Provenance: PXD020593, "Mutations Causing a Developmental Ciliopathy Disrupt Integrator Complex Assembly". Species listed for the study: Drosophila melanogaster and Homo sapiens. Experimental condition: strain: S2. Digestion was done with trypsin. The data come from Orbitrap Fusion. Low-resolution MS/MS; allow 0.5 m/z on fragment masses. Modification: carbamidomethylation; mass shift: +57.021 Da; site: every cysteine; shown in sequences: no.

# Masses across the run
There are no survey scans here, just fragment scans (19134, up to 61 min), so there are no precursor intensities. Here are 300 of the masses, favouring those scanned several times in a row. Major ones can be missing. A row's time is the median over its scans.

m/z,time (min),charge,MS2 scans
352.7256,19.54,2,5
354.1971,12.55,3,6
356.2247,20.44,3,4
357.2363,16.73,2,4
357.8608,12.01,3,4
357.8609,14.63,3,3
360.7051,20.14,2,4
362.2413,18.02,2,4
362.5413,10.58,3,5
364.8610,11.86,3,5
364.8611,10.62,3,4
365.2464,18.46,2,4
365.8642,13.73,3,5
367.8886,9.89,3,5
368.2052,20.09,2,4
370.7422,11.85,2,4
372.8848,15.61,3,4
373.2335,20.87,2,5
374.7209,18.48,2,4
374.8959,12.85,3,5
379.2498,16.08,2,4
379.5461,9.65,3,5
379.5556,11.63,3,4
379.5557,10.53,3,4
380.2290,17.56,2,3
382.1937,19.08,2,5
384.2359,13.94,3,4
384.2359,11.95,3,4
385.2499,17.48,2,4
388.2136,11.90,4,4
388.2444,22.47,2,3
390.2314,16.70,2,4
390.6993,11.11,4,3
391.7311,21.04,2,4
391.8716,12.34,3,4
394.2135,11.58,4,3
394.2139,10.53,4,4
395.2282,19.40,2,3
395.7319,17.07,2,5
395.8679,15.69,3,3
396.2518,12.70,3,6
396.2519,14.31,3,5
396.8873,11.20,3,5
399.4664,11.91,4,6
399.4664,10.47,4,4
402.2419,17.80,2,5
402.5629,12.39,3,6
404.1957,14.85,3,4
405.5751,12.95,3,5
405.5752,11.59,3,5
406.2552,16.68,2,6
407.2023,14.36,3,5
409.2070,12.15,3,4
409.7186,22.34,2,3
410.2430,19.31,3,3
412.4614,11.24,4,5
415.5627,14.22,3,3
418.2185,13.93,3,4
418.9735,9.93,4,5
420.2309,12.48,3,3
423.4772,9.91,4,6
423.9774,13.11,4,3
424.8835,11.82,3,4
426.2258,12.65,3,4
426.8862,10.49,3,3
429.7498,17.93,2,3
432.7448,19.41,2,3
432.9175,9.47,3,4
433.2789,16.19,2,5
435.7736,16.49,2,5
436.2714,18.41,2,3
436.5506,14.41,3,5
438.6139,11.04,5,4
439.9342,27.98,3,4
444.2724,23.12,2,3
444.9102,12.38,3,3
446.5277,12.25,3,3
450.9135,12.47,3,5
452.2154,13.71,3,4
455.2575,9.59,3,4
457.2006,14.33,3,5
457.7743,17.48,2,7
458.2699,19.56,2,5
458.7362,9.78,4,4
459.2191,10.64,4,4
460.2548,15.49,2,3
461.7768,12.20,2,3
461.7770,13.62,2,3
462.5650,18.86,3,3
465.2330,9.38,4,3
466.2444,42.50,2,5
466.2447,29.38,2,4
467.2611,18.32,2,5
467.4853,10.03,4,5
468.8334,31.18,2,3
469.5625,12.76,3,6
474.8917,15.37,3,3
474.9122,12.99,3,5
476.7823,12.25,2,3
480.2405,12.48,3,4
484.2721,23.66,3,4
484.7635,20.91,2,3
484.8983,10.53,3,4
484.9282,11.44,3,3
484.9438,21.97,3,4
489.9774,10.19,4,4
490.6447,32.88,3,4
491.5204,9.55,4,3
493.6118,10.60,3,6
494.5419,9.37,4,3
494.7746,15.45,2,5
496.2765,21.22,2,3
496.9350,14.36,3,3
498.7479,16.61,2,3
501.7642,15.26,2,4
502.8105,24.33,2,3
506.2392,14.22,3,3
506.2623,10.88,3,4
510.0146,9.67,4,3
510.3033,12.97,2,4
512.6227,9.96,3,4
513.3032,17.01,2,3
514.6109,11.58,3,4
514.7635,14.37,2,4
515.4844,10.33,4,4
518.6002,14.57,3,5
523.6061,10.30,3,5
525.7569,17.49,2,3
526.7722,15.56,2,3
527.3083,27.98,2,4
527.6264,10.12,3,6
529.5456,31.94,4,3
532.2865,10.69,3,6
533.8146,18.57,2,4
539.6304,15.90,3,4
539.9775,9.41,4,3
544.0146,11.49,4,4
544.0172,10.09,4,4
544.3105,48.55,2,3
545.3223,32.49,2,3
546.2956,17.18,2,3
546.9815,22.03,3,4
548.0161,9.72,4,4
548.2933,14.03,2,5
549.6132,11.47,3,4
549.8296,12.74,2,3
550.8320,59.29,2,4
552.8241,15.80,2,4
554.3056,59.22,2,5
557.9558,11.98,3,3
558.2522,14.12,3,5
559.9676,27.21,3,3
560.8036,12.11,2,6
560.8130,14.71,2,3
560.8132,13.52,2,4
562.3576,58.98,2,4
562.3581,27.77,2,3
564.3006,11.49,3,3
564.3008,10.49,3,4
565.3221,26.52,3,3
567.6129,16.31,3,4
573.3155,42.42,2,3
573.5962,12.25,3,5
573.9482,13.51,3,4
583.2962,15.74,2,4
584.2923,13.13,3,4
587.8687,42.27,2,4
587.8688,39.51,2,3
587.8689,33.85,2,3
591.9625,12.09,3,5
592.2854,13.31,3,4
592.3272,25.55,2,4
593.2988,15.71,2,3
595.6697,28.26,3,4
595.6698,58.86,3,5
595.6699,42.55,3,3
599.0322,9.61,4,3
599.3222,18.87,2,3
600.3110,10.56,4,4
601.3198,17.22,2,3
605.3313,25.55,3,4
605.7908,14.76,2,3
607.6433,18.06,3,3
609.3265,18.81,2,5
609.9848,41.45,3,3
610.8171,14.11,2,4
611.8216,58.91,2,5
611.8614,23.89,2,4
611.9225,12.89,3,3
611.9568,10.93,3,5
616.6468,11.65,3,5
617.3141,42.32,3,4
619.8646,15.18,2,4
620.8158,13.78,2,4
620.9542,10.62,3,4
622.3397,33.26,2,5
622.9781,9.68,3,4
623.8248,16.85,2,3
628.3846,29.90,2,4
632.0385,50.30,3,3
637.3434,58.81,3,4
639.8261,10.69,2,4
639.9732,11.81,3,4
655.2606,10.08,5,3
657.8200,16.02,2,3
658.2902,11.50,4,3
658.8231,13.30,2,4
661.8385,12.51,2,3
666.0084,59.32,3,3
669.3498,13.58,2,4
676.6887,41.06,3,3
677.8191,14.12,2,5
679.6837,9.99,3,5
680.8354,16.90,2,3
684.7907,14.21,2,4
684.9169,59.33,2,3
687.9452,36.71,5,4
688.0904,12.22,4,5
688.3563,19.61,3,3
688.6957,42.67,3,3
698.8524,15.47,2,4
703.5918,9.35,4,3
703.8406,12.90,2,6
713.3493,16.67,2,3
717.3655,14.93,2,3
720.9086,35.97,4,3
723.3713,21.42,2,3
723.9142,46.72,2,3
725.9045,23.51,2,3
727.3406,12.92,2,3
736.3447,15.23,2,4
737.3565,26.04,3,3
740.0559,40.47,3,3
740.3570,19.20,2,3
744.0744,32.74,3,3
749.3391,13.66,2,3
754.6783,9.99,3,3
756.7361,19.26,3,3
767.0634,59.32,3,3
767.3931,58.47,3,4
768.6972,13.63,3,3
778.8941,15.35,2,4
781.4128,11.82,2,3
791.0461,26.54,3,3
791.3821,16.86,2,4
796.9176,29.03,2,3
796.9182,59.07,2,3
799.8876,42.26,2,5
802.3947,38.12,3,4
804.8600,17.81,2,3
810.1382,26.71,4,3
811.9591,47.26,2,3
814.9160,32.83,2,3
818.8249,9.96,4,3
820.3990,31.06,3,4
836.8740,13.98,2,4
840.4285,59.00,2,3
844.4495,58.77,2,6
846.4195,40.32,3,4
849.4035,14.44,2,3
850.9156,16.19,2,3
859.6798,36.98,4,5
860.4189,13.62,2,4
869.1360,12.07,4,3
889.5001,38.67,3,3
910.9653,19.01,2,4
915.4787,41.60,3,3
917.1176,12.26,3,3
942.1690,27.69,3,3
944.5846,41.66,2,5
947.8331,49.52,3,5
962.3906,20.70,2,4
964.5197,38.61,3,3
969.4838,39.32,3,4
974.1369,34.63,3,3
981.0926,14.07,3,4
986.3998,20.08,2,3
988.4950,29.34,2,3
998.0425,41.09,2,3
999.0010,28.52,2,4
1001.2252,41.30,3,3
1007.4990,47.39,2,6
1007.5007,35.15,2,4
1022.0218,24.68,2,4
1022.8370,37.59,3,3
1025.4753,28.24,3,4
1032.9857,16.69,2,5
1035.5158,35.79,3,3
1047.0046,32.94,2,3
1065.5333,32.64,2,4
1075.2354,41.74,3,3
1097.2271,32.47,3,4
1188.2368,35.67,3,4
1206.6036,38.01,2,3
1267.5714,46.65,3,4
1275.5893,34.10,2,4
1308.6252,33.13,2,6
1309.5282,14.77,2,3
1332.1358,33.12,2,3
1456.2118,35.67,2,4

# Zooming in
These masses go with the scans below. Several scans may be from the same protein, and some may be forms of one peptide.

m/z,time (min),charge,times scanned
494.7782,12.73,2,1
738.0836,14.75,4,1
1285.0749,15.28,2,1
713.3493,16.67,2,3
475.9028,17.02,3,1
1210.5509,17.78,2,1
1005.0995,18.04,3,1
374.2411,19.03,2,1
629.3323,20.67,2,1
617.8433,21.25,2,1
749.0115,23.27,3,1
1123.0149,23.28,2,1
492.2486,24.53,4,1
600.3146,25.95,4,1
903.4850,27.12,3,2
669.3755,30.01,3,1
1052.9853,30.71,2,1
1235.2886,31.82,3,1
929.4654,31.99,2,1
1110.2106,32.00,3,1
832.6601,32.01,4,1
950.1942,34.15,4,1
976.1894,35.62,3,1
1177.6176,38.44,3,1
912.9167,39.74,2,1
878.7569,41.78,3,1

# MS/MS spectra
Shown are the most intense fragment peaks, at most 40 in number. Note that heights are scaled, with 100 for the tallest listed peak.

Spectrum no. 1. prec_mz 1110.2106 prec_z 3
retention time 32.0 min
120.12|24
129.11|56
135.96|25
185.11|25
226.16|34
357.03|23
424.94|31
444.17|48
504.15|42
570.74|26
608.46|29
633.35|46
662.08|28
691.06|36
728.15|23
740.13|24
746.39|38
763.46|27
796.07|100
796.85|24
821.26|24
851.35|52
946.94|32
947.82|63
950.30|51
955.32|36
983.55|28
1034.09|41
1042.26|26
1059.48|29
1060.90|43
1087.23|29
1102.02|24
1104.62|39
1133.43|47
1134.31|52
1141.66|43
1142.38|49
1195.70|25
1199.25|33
Proposed peptides:
1. LDKFELDALGYETIEPIGGSHSNITSMFSR picked at isotope +1 | very likely, 90%
Source protein: ADP-ribosylation factor GTPase activating protein 3, isoform H (ArfGAP3, A8JNX0)
Matched peaks:
120.12|24 "imm. F"
129.11|56 "?"
135.96|25 "imm. Y"
185.11|25 "?"
226.16|34 "?"
357.03|23 "b(3)"
424.94|31 "?"
444.17|48 "?"
504.15|42 "b(4)"
570.74|26 "?"
608.46|29 "?"
633.35|46 "b(5) or b(11)++"
662.08|28 "?"
691.06|36 "y(13)++"
728.15|23 "y(6)"
740.13|24 "?"
746.39|38 "b(6)"
763.46|27 "?"
796.07|100 "y(15)++"
796.85|24 "?"
821.26|24 "?"
851.35|52 "?"
946.94|32 "?"
947.82|63 "?"
950.30|51 "?"
955.32|36 "y(8)"
983.55|28 "?"
1034.09|41 "y(28)+++"
1042.26|26 "y(9)"
1059.48|29 "?"
1060.90|43 "?"
1087.23|29 "?"
1102.02|24 "?"
1104.62|39 "?"
1133.43|47 "?"
1134.31|52 "?"
1141.66|43 "?"
1142.38|49 "y(21)++"
1195.70|25 "?"
1199.25|33 "?"

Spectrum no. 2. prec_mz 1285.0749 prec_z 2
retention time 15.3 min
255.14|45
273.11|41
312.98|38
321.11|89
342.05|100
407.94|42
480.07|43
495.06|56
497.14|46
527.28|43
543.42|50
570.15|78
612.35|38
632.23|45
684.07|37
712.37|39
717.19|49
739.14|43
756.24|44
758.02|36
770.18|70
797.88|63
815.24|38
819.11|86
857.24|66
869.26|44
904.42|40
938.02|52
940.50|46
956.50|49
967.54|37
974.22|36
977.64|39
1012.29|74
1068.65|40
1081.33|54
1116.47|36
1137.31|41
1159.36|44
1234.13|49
Proposed peptides:
1. NASSWSSLASANSPQSHTSSSSSSSK | very likely, 90%
Source protein: Homeotic protein female sterile (fs(1)h, P13709)
Matched peaks:
255.14|45 "?"
273.11|41 "b(3)"
312.98|38 "?"
321.11|89 "y(3)"
342.05|100 "b(4)-H2O"
407.94|42 "y(4)"
480.07|43 "?"
495.06|56 "y(5)"
497.14|46 "?"
527.28|43 "?"
543.42|50 "?"
570.15|78 "?"
612.35|38 "?"
632.23|45 "?"
684.07|37 "?"
712.37|39 "?"
717.19|49 "?"
739.14|43 "?"
756.24|44 "y(8)"
758.02|36 "?"
770.18|70 "?"
797.88|63 "?"
815.24|38 "b(8)-H2O"
819.11|86 "?"
857.24|66 "y(9)"
869.26|44 "?"
904.42|40 "b(9)"
938.02|52 "?"
940.50|46 "?"
956.50|49 "?"
967.54|37 "?"
974.22|36 "?"
977.64|39 "?"
1012.29|74 "y(21)++"
1068.65|40 "?"
1081.33|54 "y(11)"
1116.47|36 "?"
1137.31|41 "?"
1159.36|44 "b(12)-NH3"
1234.13|49 "?"

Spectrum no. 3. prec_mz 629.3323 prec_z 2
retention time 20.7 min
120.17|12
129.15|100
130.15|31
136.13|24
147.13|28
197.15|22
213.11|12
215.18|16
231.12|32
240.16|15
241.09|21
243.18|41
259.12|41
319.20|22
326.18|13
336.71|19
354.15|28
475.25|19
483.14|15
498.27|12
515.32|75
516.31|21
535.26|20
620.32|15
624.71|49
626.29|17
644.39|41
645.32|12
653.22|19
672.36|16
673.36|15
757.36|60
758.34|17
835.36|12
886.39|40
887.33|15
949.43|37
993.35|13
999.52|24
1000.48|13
Proposed peptides:
1. EELELEPVTAK | near certain, 99%
Source protein: Homeotic protein female sterile (fs(1)h, P13709)
Matched peaks:
120.17|12 "?"
129.15|100 "y(1)-H2O"
130.15|31 "?"
136.13|24 "?"
147.13|28 "y(1)"
197.15|22 "?"
213.11|12 "?"
215.18|16 "?"
231.12|32 "a(2)"
240.16|15 "?"
241.09|21 "b(2)-H2O"
243.18|41 "?"
259.12|41 "b(2)"
319.20|22 "y(3)"
326.18|13 "?"
336.71|19 "?"
354.15|28 "b(3)-H2O"
475.25|19 "?"
483.14|15 "b(4)-H2O"
498.27|12 "y(5)-NH3"
515.32|75 "y(5)"
516.31|21 "y(5) isotope"
535.26|20 "?"
620.32|15 "parent-H2O++"
624.71|49 "?"
626.29|17 "?"
644.39|41 "y(6)"
645.32|12 "y(6) isotope"
653.22|19 "?"
672.36|16 "?"
673.36|15 "?"
757.36|60 "y(7)"
758.34|17 "y(7) isotope"
835.36|12 "?"
886.39|40 "y(8)"
887.33|15 "y(8) isotope"
949.43|37 "?"
993.35|13 "?"
999.52|24 "y(9)"
1000.48|13 "y(9) isotope"

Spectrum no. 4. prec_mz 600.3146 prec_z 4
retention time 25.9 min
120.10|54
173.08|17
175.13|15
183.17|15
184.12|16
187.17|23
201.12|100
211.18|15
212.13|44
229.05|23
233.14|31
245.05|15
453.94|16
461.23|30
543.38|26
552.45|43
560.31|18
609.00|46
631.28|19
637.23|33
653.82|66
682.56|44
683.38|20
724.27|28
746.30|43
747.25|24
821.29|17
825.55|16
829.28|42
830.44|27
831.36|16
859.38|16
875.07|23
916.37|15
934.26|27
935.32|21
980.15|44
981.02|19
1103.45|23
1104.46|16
Proposed peptides:
1. DLPNPLVQLADKHQPALDEER | very likely, 90%
Source protein: a variant or close relative of Metastasis-associated protein MTA3 (MTA1-like, A0A0B4KG70)
Matched peaks:
120.10|54 "?"
173.08|17 "?"
175.13|15 "y(1)"
183.17|15 "?"
184.12|16 "?"
187.17|23 "?"
201.12|100 "a(2)"
211.18|15 "b(2)-H2O"
212.13|44 "?"
229.05|23 "b(2)"
233.14|31 "?"
245.05|15 "?"
453.94|16 "?"
461.23|30 "?"
543.38|26 "?"
552.45|43 "?"
560.31|18 "?"
609.00|46 "?"
631.28|19 "?"
637.23|33 "?"
653.82|66 "y(17)+++"
682.56|44 "?"
683.38|20 "?"
724.27|28 "y(19)+++"
746.30|43 "?"
747.25|24 "?"
821.29|17 "?"
825.55|16 "?"
829.28|42 "y(7)"
830.44|27 "y(7) isotope"
831.36|16 "?"
859.38|16 "b(8)-H2O"
875.07|23 "y(15)++"
916.37|15 "?"
934.26|27 "?"
935.32|21 "?"
980.15|44 "y(17)++"
981.02|19 "?"
1103.45|23 "?"
1104.46|16 "?"

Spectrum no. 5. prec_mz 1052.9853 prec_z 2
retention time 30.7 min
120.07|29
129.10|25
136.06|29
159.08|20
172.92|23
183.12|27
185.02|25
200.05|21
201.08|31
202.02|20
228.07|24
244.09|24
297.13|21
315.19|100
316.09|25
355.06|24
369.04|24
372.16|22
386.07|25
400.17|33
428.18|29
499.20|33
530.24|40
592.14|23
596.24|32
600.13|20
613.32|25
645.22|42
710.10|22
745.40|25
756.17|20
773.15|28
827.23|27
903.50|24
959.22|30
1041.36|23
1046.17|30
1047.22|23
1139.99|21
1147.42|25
Proposed peptides:
1. LSNLANDVMTSWQDKYGY | near certain, 99%
Source protein: ADP-ribosylation factor GTPase activating protein 3, isoform H (ArfGAP3, A8JNX0)
Matched peaks:
120.07|29 "?"
129.10|25 "?"
136.06|29 "imm. Y"
159.08|20 "imm. W"
172.92|23 "a(2)"
183.12|27 "b(2)-H2O"
185.02|25 "?"
200.05|21 "?"
201.08|31 "b(2)"
202.02|20 "?"
228.07|24 "?"
244.09|24 "?"
297.13|21 "b(3)-H2O"
315.19|100 "b(3)"
316.09|25 "?"
355.06|24 "?"
369.04|24 "?"
372.16|22 "?"
386.07|25 "?"
400.17|33 "a(4)"
428.18|29 "b(4)"
499.20|33 "b(5)"
530.24|40 "y(4)"
592.14|23 "?"
596.24|32 "b(6)-NH3"
600.13|20 "?"
613.32|25 "b(6)"
645.22|42 "y(5)"
710.10|22 "b(7)-H2O"
745.40|25 "?"
756.17|20 "y(6)-NH3"
773.15|28 "y(6)"
827.23|27 "b(8)"
903.50|24 "?"
959.22|30 "y(7)"
1041.36|23 "b(10)-H2O"
1046.17|30 "y(8)"
1047.22|23 "y(8) isotope"
1139.99|21 "?"
1147.42|25 "y(9)"

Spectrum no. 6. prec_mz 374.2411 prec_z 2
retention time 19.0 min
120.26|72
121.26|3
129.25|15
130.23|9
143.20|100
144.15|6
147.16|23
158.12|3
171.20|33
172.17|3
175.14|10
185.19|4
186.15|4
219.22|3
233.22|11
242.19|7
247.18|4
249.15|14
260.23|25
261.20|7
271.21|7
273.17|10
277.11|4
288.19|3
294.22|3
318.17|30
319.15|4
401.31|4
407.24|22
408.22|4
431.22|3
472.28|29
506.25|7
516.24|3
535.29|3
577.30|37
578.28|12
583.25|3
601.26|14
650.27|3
Proposed peptides:
1. AVAVFLK | very likely, 85%
Source protein: Small ribosomal subunit protein eS19A (RpS19a, P39018)
Matched peaks:
120.26|72 "imm. F"
121.26|3 "?"
129.25|15 "y(1)-H2O"
130.23|9 "?"
143.20|100 "a(2)"
144.15|6 "?"
147.16|23 "y(1)"
158.12|3 "?"
171.20|33 "b(2)"
172.17|3 "?"
175.14|10 "?"
185.19|4 "?"
186.15|4 "?"
219.22|3 "?"
233.22|11 "?"
242.19|7 "?"
247.18|4 "?"
249.15|14 "?"
260.23|25 "y(2)"
261.20|7 "?"
271.21|7 "?"
273.17|10 "?"
277.11|4 "?"
288.19|3 "?"
294.22|3 "?"
318.17|30 "?"
319.15|4 "?"
401.31|4 "?"
407.24|22 "y(3)"
408.22|4 "y(3) isotope"
431.22|3 "?"
472.28|29 "?"
506.25|7 "y(4)"
516.24|3 "?"
535.29|3 "?"
577.30|37 "y(5)"
578.28|12 "y(5) isotope"
583.25|3 "b(6)-H2O"
601.26|14 "b(6)"
650.27|3 "?"

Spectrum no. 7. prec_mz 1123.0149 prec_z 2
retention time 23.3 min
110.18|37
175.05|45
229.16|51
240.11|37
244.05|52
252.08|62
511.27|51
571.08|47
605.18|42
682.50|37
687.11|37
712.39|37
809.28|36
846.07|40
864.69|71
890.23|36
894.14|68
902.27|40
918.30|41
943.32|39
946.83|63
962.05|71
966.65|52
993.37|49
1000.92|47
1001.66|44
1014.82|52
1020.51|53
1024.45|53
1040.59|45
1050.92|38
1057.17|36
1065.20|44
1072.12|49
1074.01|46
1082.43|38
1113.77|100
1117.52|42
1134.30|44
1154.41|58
Proposed peptides:
1. GSDMAHSALGDMETIQQSAAPK | toss-up, 60%
Source protein: ADP-ribosylation factor GTPase activating protein 3, isoform H (ArfGAP3, A8JNX0), if the peptide is right
Matched peaks:
110.18|37 "imm. H"
175.05|45 "?"
229.16|51 "?"
240.11|37 "?"
244.05|52 "y(2)"
252.08|62 "?"
511.27|51 "?"
571.08|47 "?"
605.18|42 "?"
682.50|37 "?"
687.11|37 "?"
712.39|37 "?"
809.28|36 "?"
846.07|40 "?"
864.69|71 "?"
890.23|36 "?"
894.14|68 "?"
902.27|40 "?"
918.30|41 "?"
943.32|39 "y(9)"
946.83|63 "?"
962.05|71 "?"
966.65|52 "?"
993.37|49 "?"
1000.92|47 "?"
1001.66|44 "?"
1014.82|52 "?"
1020.51|53 "?"
1024.45|53 "?"
1040.59|45 "?"
1050.92|38 "y(20)++"
1057.17|36 "?"
1065.20|44 "?"
1072.12|49 "?"
1074.01|46 "?"
1082.43|38 "?"
1113.77|100 "parent-H2O++"
1117.52|42 "?"
1134.30|44 "?"
1154.41|58 "?"

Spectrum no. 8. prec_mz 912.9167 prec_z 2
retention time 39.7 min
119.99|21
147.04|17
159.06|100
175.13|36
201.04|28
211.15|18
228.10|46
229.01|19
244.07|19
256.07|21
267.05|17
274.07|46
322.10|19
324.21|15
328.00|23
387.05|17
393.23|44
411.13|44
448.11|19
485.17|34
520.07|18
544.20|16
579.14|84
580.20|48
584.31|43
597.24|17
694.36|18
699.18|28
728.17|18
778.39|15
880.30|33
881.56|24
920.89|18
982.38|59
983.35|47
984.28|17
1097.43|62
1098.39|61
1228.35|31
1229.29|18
Proposed peptides:
1. (pyro)-QVISWMDAPDDVYFR | near certain, 99%
Source protein: Metastasis-associated protein MTA3 (MTA1-like, A0A0B4KG70)
Matched peaks:
119.99|21 "imm. F"
147.04|17 "?"
159.06|100 "imm. W"
175.13|36 "y(1)"
201.04|28 "?"
211.15|18 "b(2)"
228.10|46 "?"
229.01|19 "?"
244.07|19 "?"
256.07|21 "?"
267.05|17 "?"
274.07|46 "?"
322.10|19 "y(2)"
324.21|15 "b(3)"
328.00|23 "?"
387.05|17 "?"
393.23|44 "b(4)-H2O"
411.13|44 "b(4)"
448.11|19 "?"
485.17|34 "y(3)"
520.07|18 "?"
544.20|16 "?"
579.14|84 "b(5)-H2O"
580.20|48 "?"
584.31|43 "y(4)"
597.24|17 "b(5)"
694.36|18 "?"
699.18|28 "y(5)"
728.17|18 "b(6)"
778.39|15 "?"
880.30|33 "?"
881.56|24 "?"
920.89|18 "?"
982.38|59 "y(8)"
983.35|47 "y(8) isotope"
984.28|17 "?"
1097.43|62 "y(9)"
1098.39|61 "?"
1228.35|31 "y(10)"
1229.29|18 "y(10) isotope"

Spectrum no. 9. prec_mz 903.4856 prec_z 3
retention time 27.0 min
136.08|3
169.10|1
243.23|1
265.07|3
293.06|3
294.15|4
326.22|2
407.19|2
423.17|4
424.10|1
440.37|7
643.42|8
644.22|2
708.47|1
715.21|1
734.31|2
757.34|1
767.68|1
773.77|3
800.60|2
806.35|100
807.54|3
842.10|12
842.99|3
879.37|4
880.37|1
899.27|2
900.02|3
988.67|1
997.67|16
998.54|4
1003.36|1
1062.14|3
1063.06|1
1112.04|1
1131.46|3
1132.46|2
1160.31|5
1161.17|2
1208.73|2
Proposed peptides:
1. YEPPVEPVN(deam)GIVQPPVIPPAERPGR | likely, 80%
Source protein: Homeotic protein female sterile (fs(1)h, P13709), if the peptide is right
Matched peaks:
136.08|3 "?"
169.10|1 "?"
243.23|1 "?"
265.07|3 "a(2)"
293.06|3 "b(2)"
294.15|4 "?"
326.22|2 "?"
407.19|2 "?"
423.17|4 "?"
424.10|1 "?"
440.37|7 "y(8)++"
643.42|8 "y(12)++"
644.22|2 "?"
708.47|1 "?"
715.21|1 "?"
734.31|2 "?"
757.34|1 "?"
767.68|1 "?"
773.77|3 "y(22)+++"
800.60|2 "?"
806.35|100 "y(23)+++"
807.54|3 "?"
842.10|12 "y(16)++"
842.99|3 "?"
879.37|4 "y(8)"
880.37|1 "y(8) isotope"
899.27|2 "?"
900.02|3 "?"
988.67|1 "?"
997.67|16 "y(19)++"
998.54|4 "?"
1003.36|1 "?"
1062.14|3 "y(20)++"
1063.06|1 "?"
1112.04|1 "?"
1131.46|3 "?"
1132.46|2 "?"
1160.31|5 "y(22)++"
1161.17|2 "?"
1208.73|2 "y(23)++"

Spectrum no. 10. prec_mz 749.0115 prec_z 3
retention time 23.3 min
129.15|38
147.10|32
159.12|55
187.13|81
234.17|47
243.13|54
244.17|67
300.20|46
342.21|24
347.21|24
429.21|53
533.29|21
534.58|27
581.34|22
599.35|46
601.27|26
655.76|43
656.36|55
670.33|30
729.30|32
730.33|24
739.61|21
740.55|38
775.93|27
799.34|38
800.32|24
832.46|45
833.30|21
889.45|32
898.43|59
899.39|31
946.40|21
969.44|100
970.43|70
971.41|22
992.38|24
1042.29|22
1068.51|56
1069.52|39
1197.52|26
Proposed peptides:
1. GSDMAHSALGDMETIQQSAAPK | very likely, 90%
Source protein: ADP-ribosylation factor GTPase activating protein 3, isoform H (ArfGAP3, A8JNX0)
Matched peaks:
129.15|38 "y(1)-H2O"
147.10|32 "y(1)"
159.12|55 "?"
187.13|81 "?"
234.17|47 "?"
243.13|54 "?"
244.17|67 "y(2)"
300.20|46 "b(6)++"
342.21|24 "?"
347.21|24 "?"
429.21|53 "?"
533.29|21 "?"
534.58|27 "?"
581.34|22 "b(6)-H2O"
599.35|46 "b(6)"
601.27|26 "y(6)"
655.76|43 "?"
656.36|55 "?"
670.33|30 "?"
729.30|32 "y(7)"
730.33|24 "?"
739.61|21 "?"
740.55|38 "?"
775.93|27 "?"
799.34|38 "?"
800.32|24 "?"
832.46|45 "?"
833.30|21 "?"
889.45|32 "?"
898.43|59 "?"
899.39|31 "?"
946.40|21 "?"
969.44|100 "?"
970.43|70 "?"
971.41|22 "?"
992.38|24 "b(20)-H2O++"
1042.29|22 "b(11) or y(20)-H2O++"
1068.51|56 "?"
1069.52|39 "?"
1197.52|26 "?"

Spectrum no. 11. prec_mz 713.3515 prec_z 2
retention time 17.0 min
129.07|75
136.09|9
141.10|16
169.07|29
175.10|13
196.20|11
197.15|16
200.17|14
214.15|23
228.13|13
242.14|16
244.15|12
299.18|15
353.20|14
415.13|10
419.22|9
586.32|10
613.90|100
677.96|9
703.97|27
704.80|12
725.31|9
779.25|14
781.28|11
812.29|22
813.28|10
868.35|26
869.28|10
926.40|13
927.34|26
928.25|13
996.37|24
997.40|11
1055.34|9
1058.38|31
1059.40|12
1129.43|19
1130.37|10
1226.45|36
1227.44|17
Proposed peptides:
1. AKPAMDSFQQFR | near certain, 99%
Source protein: Homeotic protein female sterile (fs(1)h, P13709)
Matched peaks:
129.07|75 "?"
136.09|9 "?"
141.10|16 "?"
169.07|29 "?"
175.10|13 "y(1)"
196.20|11 "?"
197.15|16 "?"
200.17|14 "b(2)"
214.15|23 "?"
228.13|13 "?"
242.14|16 "?"
244.15|12 "?"
299.18|15 "?"
353.20|14 "?"
415.13|10 "?"
419.22|9 "?"
586.32|10 "?"
613.90|100 "y(10)++"
677.96|9 "y(11)++"
703.97|27 "?"
704.80|12 "?"
725.31|9 "y(5)"
779.25|14 "?"
781.28|11 "?"
812.29|22 "y(6)"
813.28|10 "y(6) isotope"
868.35|26 "?"
869.28|10 "?"
926.40|13 "?"
927.34|26 "y(7)"
928.25|13 "y(7) isotope"
996.37|24 "?"
997.40|11 "?"
1055.34|9 "?"
1058.38|31 "y(8)"
1059.40|12 "y(8) isotope"
1129.43|19 "y(9)"
1130.37|10 "y(9) isotope"
1226.45|36 "y(10)"
1227.44|17 "y(10) isotope"

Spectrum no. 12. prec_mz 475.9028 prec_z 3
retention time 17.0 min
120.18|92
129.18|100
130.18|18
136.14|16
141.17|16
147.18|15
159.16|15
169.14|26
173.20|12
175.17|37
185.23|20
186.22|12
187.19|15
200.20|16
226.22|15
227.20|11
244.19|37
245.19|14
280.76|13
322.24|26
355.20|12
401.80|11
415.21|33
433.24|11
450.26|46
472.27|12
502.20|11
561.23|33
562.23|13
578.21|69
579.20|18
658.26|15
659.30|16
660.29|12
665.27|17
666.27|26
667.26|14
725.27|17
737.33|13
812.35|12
The same neutral mass as scan 11, at another charge and at about the same time. Shared peaks include that scan's b(2), y(1), y(5) and y(6).
Proposed peptides:
1. AKPAMDSFQQFR | near certain, 99%
Source protein: Homeotic protein female sterile (fs(1)h, P13709)
Matched peaks:
120.18|92 "imm. F"
129.18|100 "?"
130.18|18 "?"
136.14|16 "?"
141.17|16 "?"
147.18|15 "?"
159.16|15 "?"
169.14|26 "?"
173.20|12 "?"
175.17|37 "y(1)"
185.23|20 "?"
186.22|12 "?"
187.19|15 "?"
200.20|16 "b(2)"
226.22|15 "?"
227.20|11 "?"
244.19|37 "?"
245.19|14 "?"
280.76|13 "?"
322.24|26 "y(2)"
355.20|12 "?"
401.80|11 "?"
415.21|33 "?"
433.24|11 "y(3)-NH3"
450.26|46 "y(3)"
472.27|12 "?"
502.20|11 "?"
561.23|33 "?"
562.23|13 "?"
578.21|69 "y(4)"
579.20|18 "y(4) isotope"
658.26|15 "?"
659.30|16 "?"
660.29|12 "?"
665.27|17 "?"
666.27|26 "?"
667.26|14 "?"
725.27|17 "y(5)"
737.33|13 "?"
812.35|12 "y(6)"

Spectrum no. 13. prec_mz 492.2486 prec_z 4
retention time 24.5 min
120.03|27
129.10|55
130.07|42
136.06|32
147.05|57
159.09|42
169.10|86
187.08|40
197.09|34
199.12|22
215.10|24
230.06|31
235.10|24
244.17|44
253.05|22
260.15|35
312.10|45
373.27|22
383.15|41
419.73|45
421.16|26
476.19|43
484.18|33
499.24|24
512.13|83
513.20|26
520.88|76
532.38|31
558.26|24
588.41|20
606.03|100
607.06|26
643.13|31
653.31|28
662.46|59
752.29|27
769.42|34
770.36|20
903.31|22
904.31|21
Proposed peptides:
1. PVDAEMLGLHDYHDIIK | near certain, 99%
Source protein: Homeotic protein female sterile (fs(1)h, P13709)
Matched peaks:
120.03|27 "?"
129.10|55 "y(1)-H2O"
130.07|42 "?"
136.06|32 "imm. Y"
147.05|57 "y(1)"
159.09|42 "?"
169.10|86 "a(2)"
187.08|40 "y(3)++"
197.09|34 "b(2)"
199.12|22 "?"
215.10|24 "?"
230.06|31 "?"
235.10|24 "?"
244.17|44 "?"
253.05|22 "?"
260.15|35 "y(2)"
312.10|45 "b(3)"
373.27|22 "y(3)"
383.15|41 "b(4)"
419.73|45 "?"
421.16|26 "?"
476.19|43 "?"
484.18|33 "?"
499.24|24 "?"
512.13|83 "b(5)"
513.20|26 "b(5) isotope"
520.88|76 "y(8)++"
532.38|31 "b(10)++"
558.26|24 "?"
588.41|20 "?"
606.03|100 "y(10)++"
607.06|26 "?"
643.13|31 "b(6)"
653.31|28 "y(11)-H2O++"
662.46|59 "y(11)++"
752.29|27 "?"
769.42|34 "?"
770.36|20 "?"
903.31|22 "y(7)"
904.31|21 "?"

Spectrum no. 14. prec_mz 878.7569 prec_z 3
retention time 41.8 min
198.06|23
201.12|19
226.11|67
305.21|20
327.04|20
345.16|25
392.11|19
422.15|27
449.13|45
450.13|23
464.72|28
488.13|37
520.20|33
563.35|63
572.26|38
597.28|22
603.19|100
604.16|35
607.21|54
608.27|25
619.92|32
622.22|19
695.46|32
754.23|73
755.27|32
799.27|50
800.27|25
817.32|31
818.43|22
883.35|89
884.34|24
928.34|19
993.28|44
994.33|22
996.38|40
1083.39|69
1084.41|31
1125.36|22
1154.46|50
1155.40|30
Proposed peptides:
1. (pyro)-QIPQFDDPVEQSLASLEFSAGSTGK | near certain, 99%
Source protein: Homeotic protein female sterile (fs(1)h, P13709)
Matched peaks:
198.06|23 "?"
201.12|19 "?"
226.11|67 "?"
305.21|20 "y(3)"
327.04|20 "?"
345.16|25 "?"
392.11|19 "y(4)"
422.15|27 "a(4)"
449.13|45 "y(5)"
450.13|23 "?"
464.72|28 "?"
488.13|37 "?"
520.20|33 "y(6)"
563.35|63 "?"
572.26|38 "?"
597.28|22 "b(5)"
603.19|100 "?"
604.16|35 "?"
607.21|54 "y(7)"
608.27|25 "y(7) isotope"
619.92|32 "?"
622.22|19 "?"
695.46|32 "?"
754.23|73 "y(8)"
755.27|32 "y(8) isotope"
799.27|50 "?"
800.27|25 "?"
817.32|31 "?"
818.43|22 "?"
883.35|89 "y(9)"
884.34|24 "y(9) isotope"
928.34|19 "?"
993.28|44 "?"
994.33|22 "?"
996.38|40 "y(10)"
1083.39|69 "y(11)"
1084.41|31 "y(11) isotope"
1125.36|22 "?"
1154.46|50 "y(12)"
1155.40|30 "y(12) isotope"

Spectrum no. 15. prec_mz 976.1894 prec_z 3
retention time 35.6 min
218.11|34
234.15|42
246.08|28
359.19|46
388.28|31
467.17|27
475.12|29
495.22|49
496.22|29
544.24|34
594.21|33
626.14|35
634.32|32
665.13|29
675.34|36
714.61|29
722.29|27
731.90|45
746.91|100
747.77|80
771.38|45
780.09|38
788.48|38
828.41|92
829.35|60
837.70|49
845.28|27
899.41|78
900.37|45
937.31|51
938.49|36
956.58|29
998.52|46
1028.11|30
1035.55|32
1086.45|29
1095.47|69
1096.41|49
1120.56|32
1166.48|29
Proposed peptides:
1. QGSGYNMSPLGVSGVPGLGGLVAGGVAGVAVAK | very likely, 85%
Source protein: Homeotic protein female sterile (fs(1)h, P13709)
Matched peaks:
218.11|34 "y(2)"
234.15|42 "?"
246.08|28 "?"
359.19|46 "?"
388.28|31 "y(4)"
467.17|27 "?"
475.12|29 "b(5)-H2O"
495.22|49 "?"
496.22|29 "?"
544.24|34 "y(6)"
594.21|33 "?"
626.14|35 "?"
634.32|32 "?"
665.13|29 "?"
675.34|36 "?"
714.61|29 "?"
722.29|27 "?"
731.90|45 "?"
746.91|100 "y(18)++"
747.77|80 "?"
771.38|45 "y(9)"
780.09|38 "?"
788.48|38 "?"
828.41|92 "y(10)"
829.35|60 "y(10) isotope"
837.70|49 "?"
845.28|27 "?"
899.41|78 "y(11)"
900.37|45 "y(11) isotope"
937.31|51 "?"
938.49|36 "?"
956.58|29 "?"
998.52|46 "y(12)"
1028.11|30 "?"
1035.55|32 "?"
1086.45|29 "y(26)-NH3++ or y(26)-H2O++"
1095.47|69 "y(26)++"
1096.41|49 "?"
1120.56|32 "?"
1166.48|29 "?"

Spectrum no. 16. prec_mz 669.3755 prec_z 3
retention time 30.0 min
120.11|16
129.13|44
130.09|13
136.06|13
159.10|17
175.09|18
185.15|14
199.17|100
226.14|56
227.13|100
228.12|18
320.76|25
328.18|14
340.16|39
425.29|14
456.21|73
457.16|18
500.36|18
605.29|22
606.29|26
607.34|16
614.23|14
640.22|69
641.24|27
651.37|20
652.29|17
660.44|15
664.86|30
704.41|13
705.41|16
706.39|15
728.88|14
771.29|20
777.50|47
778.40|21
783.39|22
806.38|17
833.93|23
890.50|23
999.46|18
Proposed peptides:
1. LLIIPKPIESMMPSPPDK | very likely, 90%
Source protein: Homeotic protein female sterile (fs(1)h, P13709)
Matched peaks:
120.11|16 "?"
129.13|44 "y(1)-H2O"
130.09|13 "?"
136.06|13 "?"
159.10|17 "?"
175.09|18 "?"
185.15|14 "?"
199.17|100 "a(2)"
226.14|56 "?"
227.13|100 "b(2)"
228.12|18 "?"
320.76|25 "y(6)++"
328.18|14 "?"
340.16|39 "b(3)"
425.29|14 "a(4)"
456.21|73 "y(4)"
457.16|18 "y(4) isotope"
500.36|18 "b(9)-H2O++"
605.29|22 "?"
606.29|26 "?"
607.34|16 "?"
614.23|14 "?"
640.22|69 "y(6)"
641.24|27 "y(6) isotope"
651.37|20 "?"
652.29|17 "?"
660.44|15 "b(6)-H2O"
664.86|30 "y(12)++"
704.41|13 "?"
705.41|16 "?"
706.39|15 "?"
728.88|14 "y(13)++"
771.29|20 "y(7)"
777.50|47 "y(14)++"
778.40|21 "?"
783.39|22 "?"
806.38|17 "?"
833.93|23 "y(15)++"
890.50|23 "y(16)++"
999.46|18 "?"

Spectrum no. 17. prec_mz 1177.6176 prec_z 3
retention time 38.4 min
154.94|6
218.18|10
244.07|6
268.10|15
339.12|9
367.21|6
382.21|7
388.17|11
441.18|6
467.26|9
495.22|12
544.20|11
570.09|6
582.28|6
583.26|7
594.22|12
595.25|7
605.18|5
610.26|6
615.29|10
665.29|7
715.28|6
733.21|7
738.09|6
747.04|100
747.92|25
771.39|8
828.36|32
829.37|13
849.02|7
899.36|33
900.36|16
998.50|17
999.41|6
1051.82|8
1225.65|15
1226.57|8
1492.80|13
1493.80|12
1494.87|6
Against scan 15, the neutral mass is about 604.28 Da heavier. The peaks in common include that scan's y(2), y(4), y(6), y(9), y(10), y(11), y(12) and y(18)++.
Proposed peptides:
1. QDLTFQGSGYNMSPLGVSGVPGLGGLVAGGVAGVAVAK | very likely, 90%
Source protein: Homeotic protein female sterile (fs(1)h, P13709)
Matched peaks:
154.94|6 "?"
218.18|10 "y(2)"
244.07|6 "?"
268.10|15 "?"
339.12|9 "b(3)-H2O"
367.21|6 "b(6)++"
382.21|7 "?"
388.17|11 "y(4)"
441.18|6 "b(4)-NH3"
467.26|9 "?"
495.22|12 "?"
544.20|11 "y(6)"
570.09|6 "?"
582.28|6 "?"
583.26|7 "?"
594.22|12 "?"
595.25|7 "?"
605.18|5 "b(5)"
610.26|6 "?"
615.29|10 "y(7)"
665.29|7 "?"
715.28|6 "b(6)-H2O"
733.21|7 "b(6)"
738.09|6 "?"
747.04|100 "y(18)++"
747.92|25 "?"
771.39|8 "y(9)"
828.36|32 "y(10)"
829.37|13 "y(10) isotope"
849.02|7 "?"
899.36|33 "y(11)"
900.36|16 "y(11) isotope"
998.50|17 "y(12)"
999.41|6 "y(12) isotope"
1051.82|8 "y(25)++"
1225.65|15 "y(15)"
1226.57|8 "y(15) isotope"
1492.80|13 "y(18)"
1493.80|12 "y(18) isotope"
1494.87|6 "?"

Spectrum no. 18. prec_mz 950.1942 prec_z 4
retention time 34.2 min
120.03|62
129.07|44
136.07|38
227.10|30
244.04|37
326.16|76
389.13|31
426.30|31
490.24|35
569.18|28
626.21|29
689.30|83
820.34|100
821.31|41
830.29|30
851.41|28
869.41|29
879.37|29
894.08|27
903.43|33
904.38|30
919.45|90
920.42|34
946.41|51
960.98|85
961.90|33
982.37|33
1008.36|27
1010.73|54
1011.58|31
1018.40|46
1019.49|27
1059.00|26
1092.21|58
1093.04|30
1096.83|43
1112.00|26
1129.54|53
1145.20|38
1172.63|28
Proposed peptides:
1. ETIQDFNTMFNNCYVYNKPGEDVVVMAQTLEK | very likely, 90%
Source protein: Homeotic protein female sterile (fs(1)h, P13709)
Matched peaks:
120.03|62 "imm. F"
129.07|44 "y(1)-H2O"
136.07|38 "imm. Y"
227.10|30 "?"
244.04|37 "?"
326.16|76 "?"
389.13|31 "y(3)"
426.30|31 "?"
490.24|35 "y(4)"
569.18|28 "b(5)-H2O"
626.21|29 "?"
689.30|83 "y(6)"
820.34|100 "y(7)"
821.31|41 "y(7) isotope"
830.29|30 "b(7)-H2O"
851.41|28 "?"
869.41|29 "?"
879.37|29 "y(16)++"
894.08|27 "?"
903.43|33 "?"
904.38|30 "?"
919.45|90 "y(8)"
920.42|34 "y(8) isotope"
946.41|51 "?"
960.98|85 "y(17)++"
961.90|33 "?"
982.37|33 "?"
1008.36|27 "?"
1010.73|54 "y(18)++"
1011.58|31 "?"
1018.40|46 "y(9)"
1019.49|27 "y(9) isotope"
1059.00|26 "?"
1092.21|58 "y(19)++"
1093.04|30 "?"
1096.83|43 "?"
1112.00|26 "?"
1129.54|53 "?"
1145.20|38 "?"
1172.63|28 "?"

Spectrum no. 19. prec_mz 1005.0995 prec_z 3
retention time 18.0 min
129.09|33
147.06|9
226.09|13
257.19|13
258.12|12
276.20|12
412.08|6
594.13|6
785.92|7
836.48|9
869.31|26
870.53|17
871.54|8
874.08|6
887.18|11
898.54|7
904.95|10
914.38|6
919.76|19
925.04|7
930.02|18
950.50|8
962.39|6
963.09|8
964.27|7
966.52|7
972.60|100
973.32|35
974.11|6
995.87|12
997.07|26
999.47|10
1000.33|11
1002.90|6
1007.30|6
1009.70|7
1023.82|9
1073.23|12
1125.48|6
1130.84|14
Proposed peptides:
1. KKPSQVMNFDS(ph)EEEDTAKPMSYDEK | likely, 65%
2. KKPSQVMNFDSEEEDT(ph)AKPMSYDEK | long shot, 15%
3. KKPS(ph)QVMNFDSEEEDTAKPMSYDEK | long shot, 5%
These differ only in where the modification sits.
Source protein: Homeotic protein female sterile (fs(1)h, P13709)
Matched peaks for the first candidate:
129.09|33 "y(1)-H2O or b(2)++"
147.06|9 "y(1)"
226.09|13 "?"
257.19|13 "b(2)"
258.12|12 "?"
276.20|12 "y(2)"
412.08|6 "?"
594.13|6 "?"
785.92|7 "?"
836.48|9 "y(14)++"
869.31|26 "y(7)"
870.53|17 "?"
871.54|8 "?"
874.08|6 "b(15)-H3PO4++"
887.18|11 "?"
898.54|7 "?"
904.95|10 "?"
914.38|6 "?"
919.76|19 "y(15)++ or y(23)+++"
925.04|7 "?"
930.02|18 "y(24)-H3PO4+++"
950.50|8 "?"
962.39|6 "y(24)+++"
963.09|8 "?"
964.27|7 "?"
966.52|7 "?"
972.60|100 "parent-H3PO4+++"
973.32|35 "b(16)++"
974.11|6 "?"
995.87|12 "?"
997.07|26 "?"
999.47|10 "?"
1000.33|11 "b(17)-NH3++ or b(17)-H2O++"
1002.90|6 "?"
1007.30|6 "?"
1009.70|7 "?"
1023.82|9 "b(18)-H3PO4++"
1073.23|12 "b(18)++"
1125.48|6 "?"
1130.84|14 "?"

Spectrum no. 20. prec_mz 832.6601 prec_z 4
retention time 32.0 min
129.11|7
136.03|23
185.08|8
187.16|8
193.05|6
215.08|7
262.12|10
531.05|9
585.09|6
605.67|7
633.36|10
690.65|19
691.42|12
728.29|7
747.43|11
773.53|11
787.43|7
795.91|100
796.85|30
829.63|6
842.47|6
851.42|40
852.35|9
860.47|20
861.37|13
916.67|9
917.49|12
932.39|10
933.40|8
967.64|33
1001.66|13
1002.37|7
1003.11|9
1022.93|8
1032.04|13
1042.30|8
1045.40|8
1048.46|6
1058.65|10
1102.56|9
Proposed peptides:
1. LDKFELDALGYETIEPIGGSHSNITSMFSR | near certain, 99%
Source protein: ADP-ribosylation factor GTPase activating protein 3, isoform H (ArfGAP3, A8JNX0)
Matched peaks:
129.11|7 "?"
136.03|23 "imm. Y"
185.08|8 "?"
187.16|8 "?"
193.05|6 "?"
215.08|7 "?"
262.12|10 "y(2)"
531.05|9 "y(15)+++"
585.09|6 "?"
605.67|7 "?"
633.36|10 "b(5) or b(11)++"
690.65|19 "?"
691.42|12 "?"
728.29|7 "y(6)"
747.43|11 "y(14)++"
773.53|11 "?"
787.43|7 "?"
795.91|100 "y(15)++"
796.85|30 "?"
829.63|6 "?"
842.47|6 "?"
851.42|40 "y(16)-H2O++"
852.35|9 "?"
860.47|20 "y(16)++ or b(15)-H2O++"
861.37|13 "?"
916.67|9 "y(17)++"
917.49|12 "?"
932.39|10 "b(8)"
933.40|8 "?"
967.64|33 "y(18)++"
1001.66|13 "?"
1002.37|7 "?"
1003.11|9 "b(18)++"
1022.93|8 "?"
1032.04|13 "?"
1042.30|8 "?"
1045.40|8 "b(9)"
1048.46|6 "?"
1058.65|10 "?"
1102.56|9 "b(10)"

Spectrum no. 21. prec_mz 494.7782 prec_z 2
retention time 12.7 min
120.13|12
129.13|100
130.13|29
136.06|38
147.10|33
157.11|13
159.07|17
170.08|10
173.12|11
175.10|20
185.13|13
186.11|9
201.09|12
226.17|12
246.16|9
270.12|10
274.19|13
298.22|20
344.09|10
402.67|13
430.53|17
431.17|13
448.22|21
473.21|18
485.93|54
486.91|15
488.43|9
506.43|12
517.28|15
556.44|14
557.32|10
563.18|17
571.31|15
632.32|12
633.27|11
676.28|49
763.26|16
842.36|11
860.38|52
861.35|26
Proposed peptides:
1. KPMDLGTVK | near certain, 99%
Source protein: Homeotic protein female sterile (fs(1)h, P13709)
Matched peaks:
120.13|12 "?"
129.13|100 "y(1)-H2O"
130.13|29 "?"
136.06|38 "?"
147.10|33 "y(1)"
157.11|13 "?"
159.07|17 "?"
170.08|10 "?"
173.12|11 "?"
175.10|20 "?"
185.13|13 "?"
186.11|9 "?"
201.09|12 "?"
226.17|12 "b(2)"
246.16|9 "y(2)"
270.12|10 "?"
274.19|13 "?"
298.22|20 "?"
344.09|10 "?"
402.67|13 "?"
430.53|17 "?"
431.17|13 "?"
448.22|21 "?"
473.21|18 "?"
485.93|54 "parent-H2O++"
486.91|15 "?"
488.43|9 "?"
506.43|12 "?"
517.28|15 "y(5)"
556.44|14 "?"
557.32|10 "?"
563.18|17 "?"
571.31|15 "?"
632.32|12 "y(6)"
633.27|11 "?"
676.28|49 "?"
763.26|16 "y(7)"
842.36|11 "b(8)"
860.38|52 "y(8)"
861.35|26 "y(8) isotope"

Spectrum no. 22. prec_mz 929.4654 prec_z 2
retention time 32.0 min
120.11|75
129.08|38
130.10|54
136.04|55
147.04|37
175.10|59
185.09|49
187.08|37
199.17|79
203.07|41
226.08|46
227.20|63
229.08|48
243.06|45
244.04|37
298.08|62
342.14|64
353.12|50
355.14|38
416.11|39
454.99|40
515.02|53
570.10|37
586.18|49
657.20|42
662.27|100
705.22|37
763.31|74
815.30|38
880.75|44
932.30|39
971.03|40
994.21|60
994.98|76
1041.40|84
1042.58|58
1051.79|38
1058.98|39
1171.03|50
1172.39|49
Proposed peptides:
1. TTLAANNMFMTPSALFK | very likely, 90%
Source protein: MPN domain-containing protein CG4751 (CG4751, Q9VKJ1)
Matched peaks:
120.11|75 "imm. F"
129.08|38 "y(1)-H2O"
130.10|54 "?"
136.04|55 "?"
147.04|37 "y(1)"
175.10|59 "a(2)"
185.09|49 "?"
187.08|37 "?"
199.17|79 "?"
203.07|41 "b(2)"
226.08|46 "?"
227.20|63 "?"
229.08|48 "?"
243.06|45 "?"
244.04|37 "?"
298.08|62 "b(3)-H2O"
342.14|64 "?"
353.12|50 "?"
355.14|38 "?"
416.11|39 "?"
454.99|40 "?"
515.02|53 "?"
570.10|37 "?"
586.18|49 "?"
657.20|42 "?"
662.27|100 "y(6)"
705.22|37 "?"
763.31|74 "y(7)"
815.30|38 "?"
880.75|44 "?"
932.30|39 "?"
971.03|40 "?"
994.21|60 "?"
994.98|76 "?"
1041.40|84 "y(9)"
1042.58|58 "y(9) isotope"
1051.79|38 "?"
1058.98|39 "?"
1171.03|50 "?"
1172.39|49 "y(10)"

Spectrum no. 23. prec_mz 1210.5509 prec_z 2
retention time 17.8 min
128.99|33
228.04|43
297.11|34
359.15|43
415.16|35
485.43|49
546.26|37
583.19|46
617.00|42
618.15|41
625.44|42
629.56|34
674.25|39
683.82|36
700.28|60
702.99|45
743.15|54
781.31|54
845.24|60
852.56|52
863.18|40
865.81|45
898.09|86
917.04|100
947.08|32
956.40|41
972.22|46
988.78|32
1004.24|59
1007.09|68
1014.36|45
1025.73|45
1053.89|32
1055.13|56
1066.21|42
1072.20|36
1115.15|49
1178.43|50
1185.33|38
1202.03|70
Proposed peptides:
1. KADTTTPTANAFESPYTQM(ox)DSK | toss-up, 60%
Source protein: Homeotic protein female sterile (fs(1)h, P13709), if the peptide is right
Matched peaks:
128.99|33 "?"
228.04|43 "?"
297.11|34 "b(3)-H2O"
359.15|43 "?"
415.16|35 "?"
485.43|49 "?"
546.26|37 "?"
583.19|46 "?"
617.00|42 "?"
618.15|41 "?"
625.44|42 "?"
629.56|34 "?"
674.25|39 "?"
683.82|36 "?"
700.28|60 "?"
702.99|45 "?"
743.15|54 "?"
781.31|54 "?"
845.24|60 "?"
852.56|52 "?"
863.18|40 "?"
865.81|45 "?"
898.09|86 "?"
917.04|100 "?"
947.08|32 "?"
956.40|41 "?"
972.22|46 "?"
988.78|32 "?"
1004.24|59 "?"
1007.09|68 "?"
1014.36|45 "?"
1025.73|45 "?"
1053.89|32 "?"
1055.13|56 "?"
1066.21|42 "?"
1072.20|36 "?"
1115.15|49 "?"
1178.43|50 "?"
1185.33|38 "?"
1202.03|70 "?"

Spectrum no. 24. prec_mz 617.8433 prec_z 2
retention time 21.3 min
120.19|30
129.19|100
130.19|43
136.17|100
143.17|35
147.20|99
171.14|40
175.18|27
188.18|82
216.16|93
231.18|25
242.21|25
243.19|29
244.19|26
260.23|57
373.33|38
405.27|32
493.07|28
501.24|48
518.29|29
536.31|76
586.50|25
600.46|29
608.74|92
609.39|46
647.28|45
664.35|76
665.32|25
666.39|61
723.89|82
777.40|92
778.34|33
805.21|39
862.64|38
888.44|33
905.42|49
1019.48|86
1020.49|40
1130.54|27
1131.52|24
Proposed peptides:
1. NTNQLQYLIK | near certain, 99%
Source protein: Homeotic protein female sterile (fs(1)h, P13709)
Matched peaks:
120.19|30 "?"
129.19|100 "y(1)-H2O"
130.19|43 "?"
136.17|100 "imm. Y"
143.17|35 "?"
147.20|99 "y(1)"
171.14|40 "?"
175.18|27 "?"
188.18|82 "a(2)"
216.16|93 "b(2)"
231.18|25 "?"
242.21|25 "y(2)-H2O"
243.19|29 "y(2)-NH3"
244.19|26 "?"
260.23|57 "y(2)"
373.33|38 "y(3)"
405.27|32 "?"
493.07|28 "?"
501.24|48 "?"
518.29|29 "y(4)-H2O"
536.31|76 "y(4)"
586.50|25 "?"
600.46|29 "?"
608.74|92 "parent-H2O++"
609.39|46 "?"
647.28|45 "?"
664.35|76 "y(5)"
665.32|25 "y(5) isotope"
666.39|61 "?"
723.89|82 "?"
777.40|92 "y(6)"
778.34|33 "y(6) isotope"
805.21|39 "?"
862.64|38 "?"
888.44|33 "?"
905.42|49 "y(7)"
1019.48|86 "y(8)"
1020.49|40 "y(8) isotope"
1130.54|27 "?"
1131.52|24 "?"

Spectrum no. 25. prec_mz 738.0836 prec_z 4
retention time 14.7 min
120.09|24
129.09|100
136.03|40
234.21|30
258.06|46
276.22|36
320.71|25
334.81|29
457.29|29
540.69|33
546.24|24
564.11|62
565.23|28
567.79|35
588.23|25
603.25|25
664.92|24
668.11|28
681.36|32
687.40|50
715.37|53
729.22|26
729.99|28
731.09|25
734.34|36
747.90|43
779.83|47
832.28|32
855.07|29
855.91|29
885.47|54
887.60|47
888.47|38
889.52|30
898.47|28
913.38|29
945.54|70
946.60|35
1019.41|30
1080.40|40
Proposed peptides:
1. KKPSQVMNFDSEEEDTAKPM(ox)SYDEK | very likely, 90%
Source protein: Homeotic protein female sterile (fs(1)h, P13709)
Matched peaks:
120.09|24 "imm. F"
129.09|100 "y(1)-H2O or b(2)++"
136.03|40 "imm. Y"
234.21|30 "?"
258.06|46 "?"
276.22|36 "y(2)"
320.71|25 "?"
334.81|29 "b(6)++"
457.29|29 "b(8)++"
540.69|33 "?"
546.24|24 "?"
564.11|62 "?"
565.23|28 "?"
567.79|35 "?"
588.23|25 "b(10)++"
603.25|25 "?"
664.92|24 "?"
668.11|28 "?"
681.36|32 "?"
687.40|50 "b(12)-H2O++"
715.37|53 "y(12)++"
729.22|26 "?"
729.99|28 "?"
731.09|25 "?"
734.34|36 "?"
747.90|43 "?"
779.83|47 "y(13)++"
832.28|32 "?"
855.07|29 "?"
855.91|29 "?"
885.47|54 "y(7)"
887.60|47 "?"
888.47|38 "?"
889.52|30 "?"
898.47|28 "y(23)+++"
913.38|29 "b(8)"
945.54|70 "y(16)++"
946.60|35 "?"
1019.41|30 "y(17)++"
1080.40|40 "?"

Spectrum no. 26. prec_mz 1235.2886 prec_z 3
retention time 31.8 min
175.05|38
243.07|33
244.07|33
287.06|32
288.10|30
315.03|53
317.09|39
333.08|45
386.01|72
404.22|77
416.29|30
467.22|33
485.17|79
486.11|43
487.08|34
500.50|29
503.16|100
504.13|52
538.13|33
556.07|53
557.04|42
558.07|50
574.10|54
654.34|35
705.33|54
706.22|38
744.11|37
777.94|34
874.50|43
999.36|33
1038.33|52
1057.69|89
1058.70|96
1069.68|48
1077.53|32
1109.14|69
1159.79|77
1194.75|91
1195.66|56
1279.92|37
Proposed peptides:
1. SSSAASTPTATLAGLATTPTAVVDLNDDEKISDLTNR | very likely, 90%
Source protein: Metastasis-associated protein MTA3 (MTA1-like, A0A0B4KG70)
Matched peaks:
175.05|38 "y(1) or b(2)"
243.07|33 "?"
244.07|33 "b(3)-H2O"
287.06|32 "?"
288.10|30 "?"
315.03|53 "?"
317.09|39 "?"
333.08|45 "b(4)"
386.01|72 "?"
404.22|77 "b(5)"
416.29|30 "?"
467.22|33 "?"
485.17|79 "?"
486.11|43 "?"
487.08|34 "?"
500.50|29 "?"
503.16|100 "y(4)"
504.13|52 "?"
538.13|33 "?"
556.07|53 "?"
557.04|42 "?"
558.07|50 "?"
574.10|54 "?"
654.34|35 "?"
705.33|54 "y(6)"
706.22|38 "?"
744.11|37 "?"
777.94|34 "?"
874.50|43 "?"
999.36|33 "?"
1038.33|52 "y(30)+++"
1057.69|89 "?"
1058.70|96 "?"
1069.68|48 "?"
1077.53|32 "b(24)-H2O++"
1109.14|69 "?"
1159.79|77 "?"
1194.75|91 "y(22)++"
1195.66|56 "?"
1279.92|37 "y(24)++"

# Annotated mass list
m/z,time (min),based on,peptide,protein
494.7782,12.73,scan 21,KPMDLGTVK,fs(1)h
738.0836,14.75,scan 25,KKPSQVMNFDSEEEDTAKPM(ox)SYDEK,fs(1)h
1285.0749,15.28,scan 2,NASSWSSLASANSPQSHTSSSSSSSK,fs(1)h
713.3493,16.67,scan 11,AKPAMDSFQQFR,fs(1)h
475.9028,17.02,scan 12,AKPAMDSFQQFR,fs(1)h
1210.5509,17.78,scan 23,KADTTTPTANAFESPYTQM(ox)DSK (uncertain),"fs(1)h, if the peptide is right"
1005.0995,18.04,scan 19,KKPSQVMNFDS(ph)EEEDTAKPMSYDEK (site uncertain),fs(1)h
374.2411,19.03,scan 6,AVAVFLK,RpS19a
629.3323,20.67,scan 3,EELELEPVTAK,fs(1)h
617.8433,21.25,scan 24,NTNQLQYLIK,fs(1)h
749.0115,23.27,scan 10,GSDMAHSALGDMETIQQSAAPK,ArfGAP3
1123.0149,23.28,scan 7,GSDMAHSALGDMETIQQSAAPK (uncertain),"ArfGAP3, if the peptide is right"
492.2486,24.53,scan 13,PVDAEMLGLHDYHDIIK,fs(1)h
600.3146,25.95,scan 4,DLPNPLVQLADKHQPALDEER,a variant or close relative of MTA1-like
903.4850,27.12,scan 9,YEPPVEPVN(deam)GIVQPPVIPPAERPGR (uncertain),"fs(1)h, if the peptide is right"
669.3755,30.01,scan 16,LLIIPKPIESMMPSPPDK,fs(1)h
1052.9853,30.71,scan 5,LSNLANDVMTSWQDKYGY,ArfGAP3
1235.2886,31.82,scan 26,SSSAASTPTATLAGLATTPTAVVDLNDDEKISDLTNR,MTA1-like
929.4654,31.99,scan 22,TTLAANNMFMTPSALFK,CG4751
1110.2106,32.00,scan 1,LDKFELDALGYETIEPIGGSHSNITSMFSR picked at isotope +1,ArfGAP3
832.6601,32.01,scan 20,LDKFELDALGYETIEPIGGSHSNITSMFSR,ArfGAP3
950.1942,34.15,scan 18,ETIQDFNTMFNNCYVYNKPGEDVVVMAQTLEK,fs(1)h
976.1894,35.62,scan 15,QGSGYNMSPLGVSGVPGLGGLVAGGVAGVAVAK,fs(1)h
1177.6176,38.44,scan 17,QDLTFQGSGYNMSPLGVSGVPGLGGLVAGGVAGVAVAK,fs(1)h
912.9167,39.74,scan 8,(pyro)-QVISWMDAPDDVYFR,MTA1-like
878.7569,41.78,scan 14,(pyro)-QIPQFDDPVEQSLASLEFSAGSTGK,fs(1)h

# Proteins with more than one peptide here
- Scans 1, 5, 10 and 20: 3 peptides of ADP-ribosylation factor GTPase activating protein 3, isoform H (ArfGAP3, A8JNX0). These scans cover residues 320-341, 385-414 and 536-553 of its 553 residues. Scan 7 may belong here too.
- Scans 2, 3, 11, 12, 13, 14, 15, 16, 17, 18, 19, 21, 24 and 25: 12 peptides of Homeotic protein female sterile (fs(1)h, P13709). These scans cover residues 35-44, 100-131, 143-153, 435-472, 506-531, 933-957, 1345-1369, 1573-1590 and 1641-1678 of its 2038 residues. Scans 9 and 23 may belong here too.
- Scans 4, 8 and 26: 3 peptides of Metastasis-associated protein MTA3 (MTA1-like, A0A0B4KG70) or of its close relatives.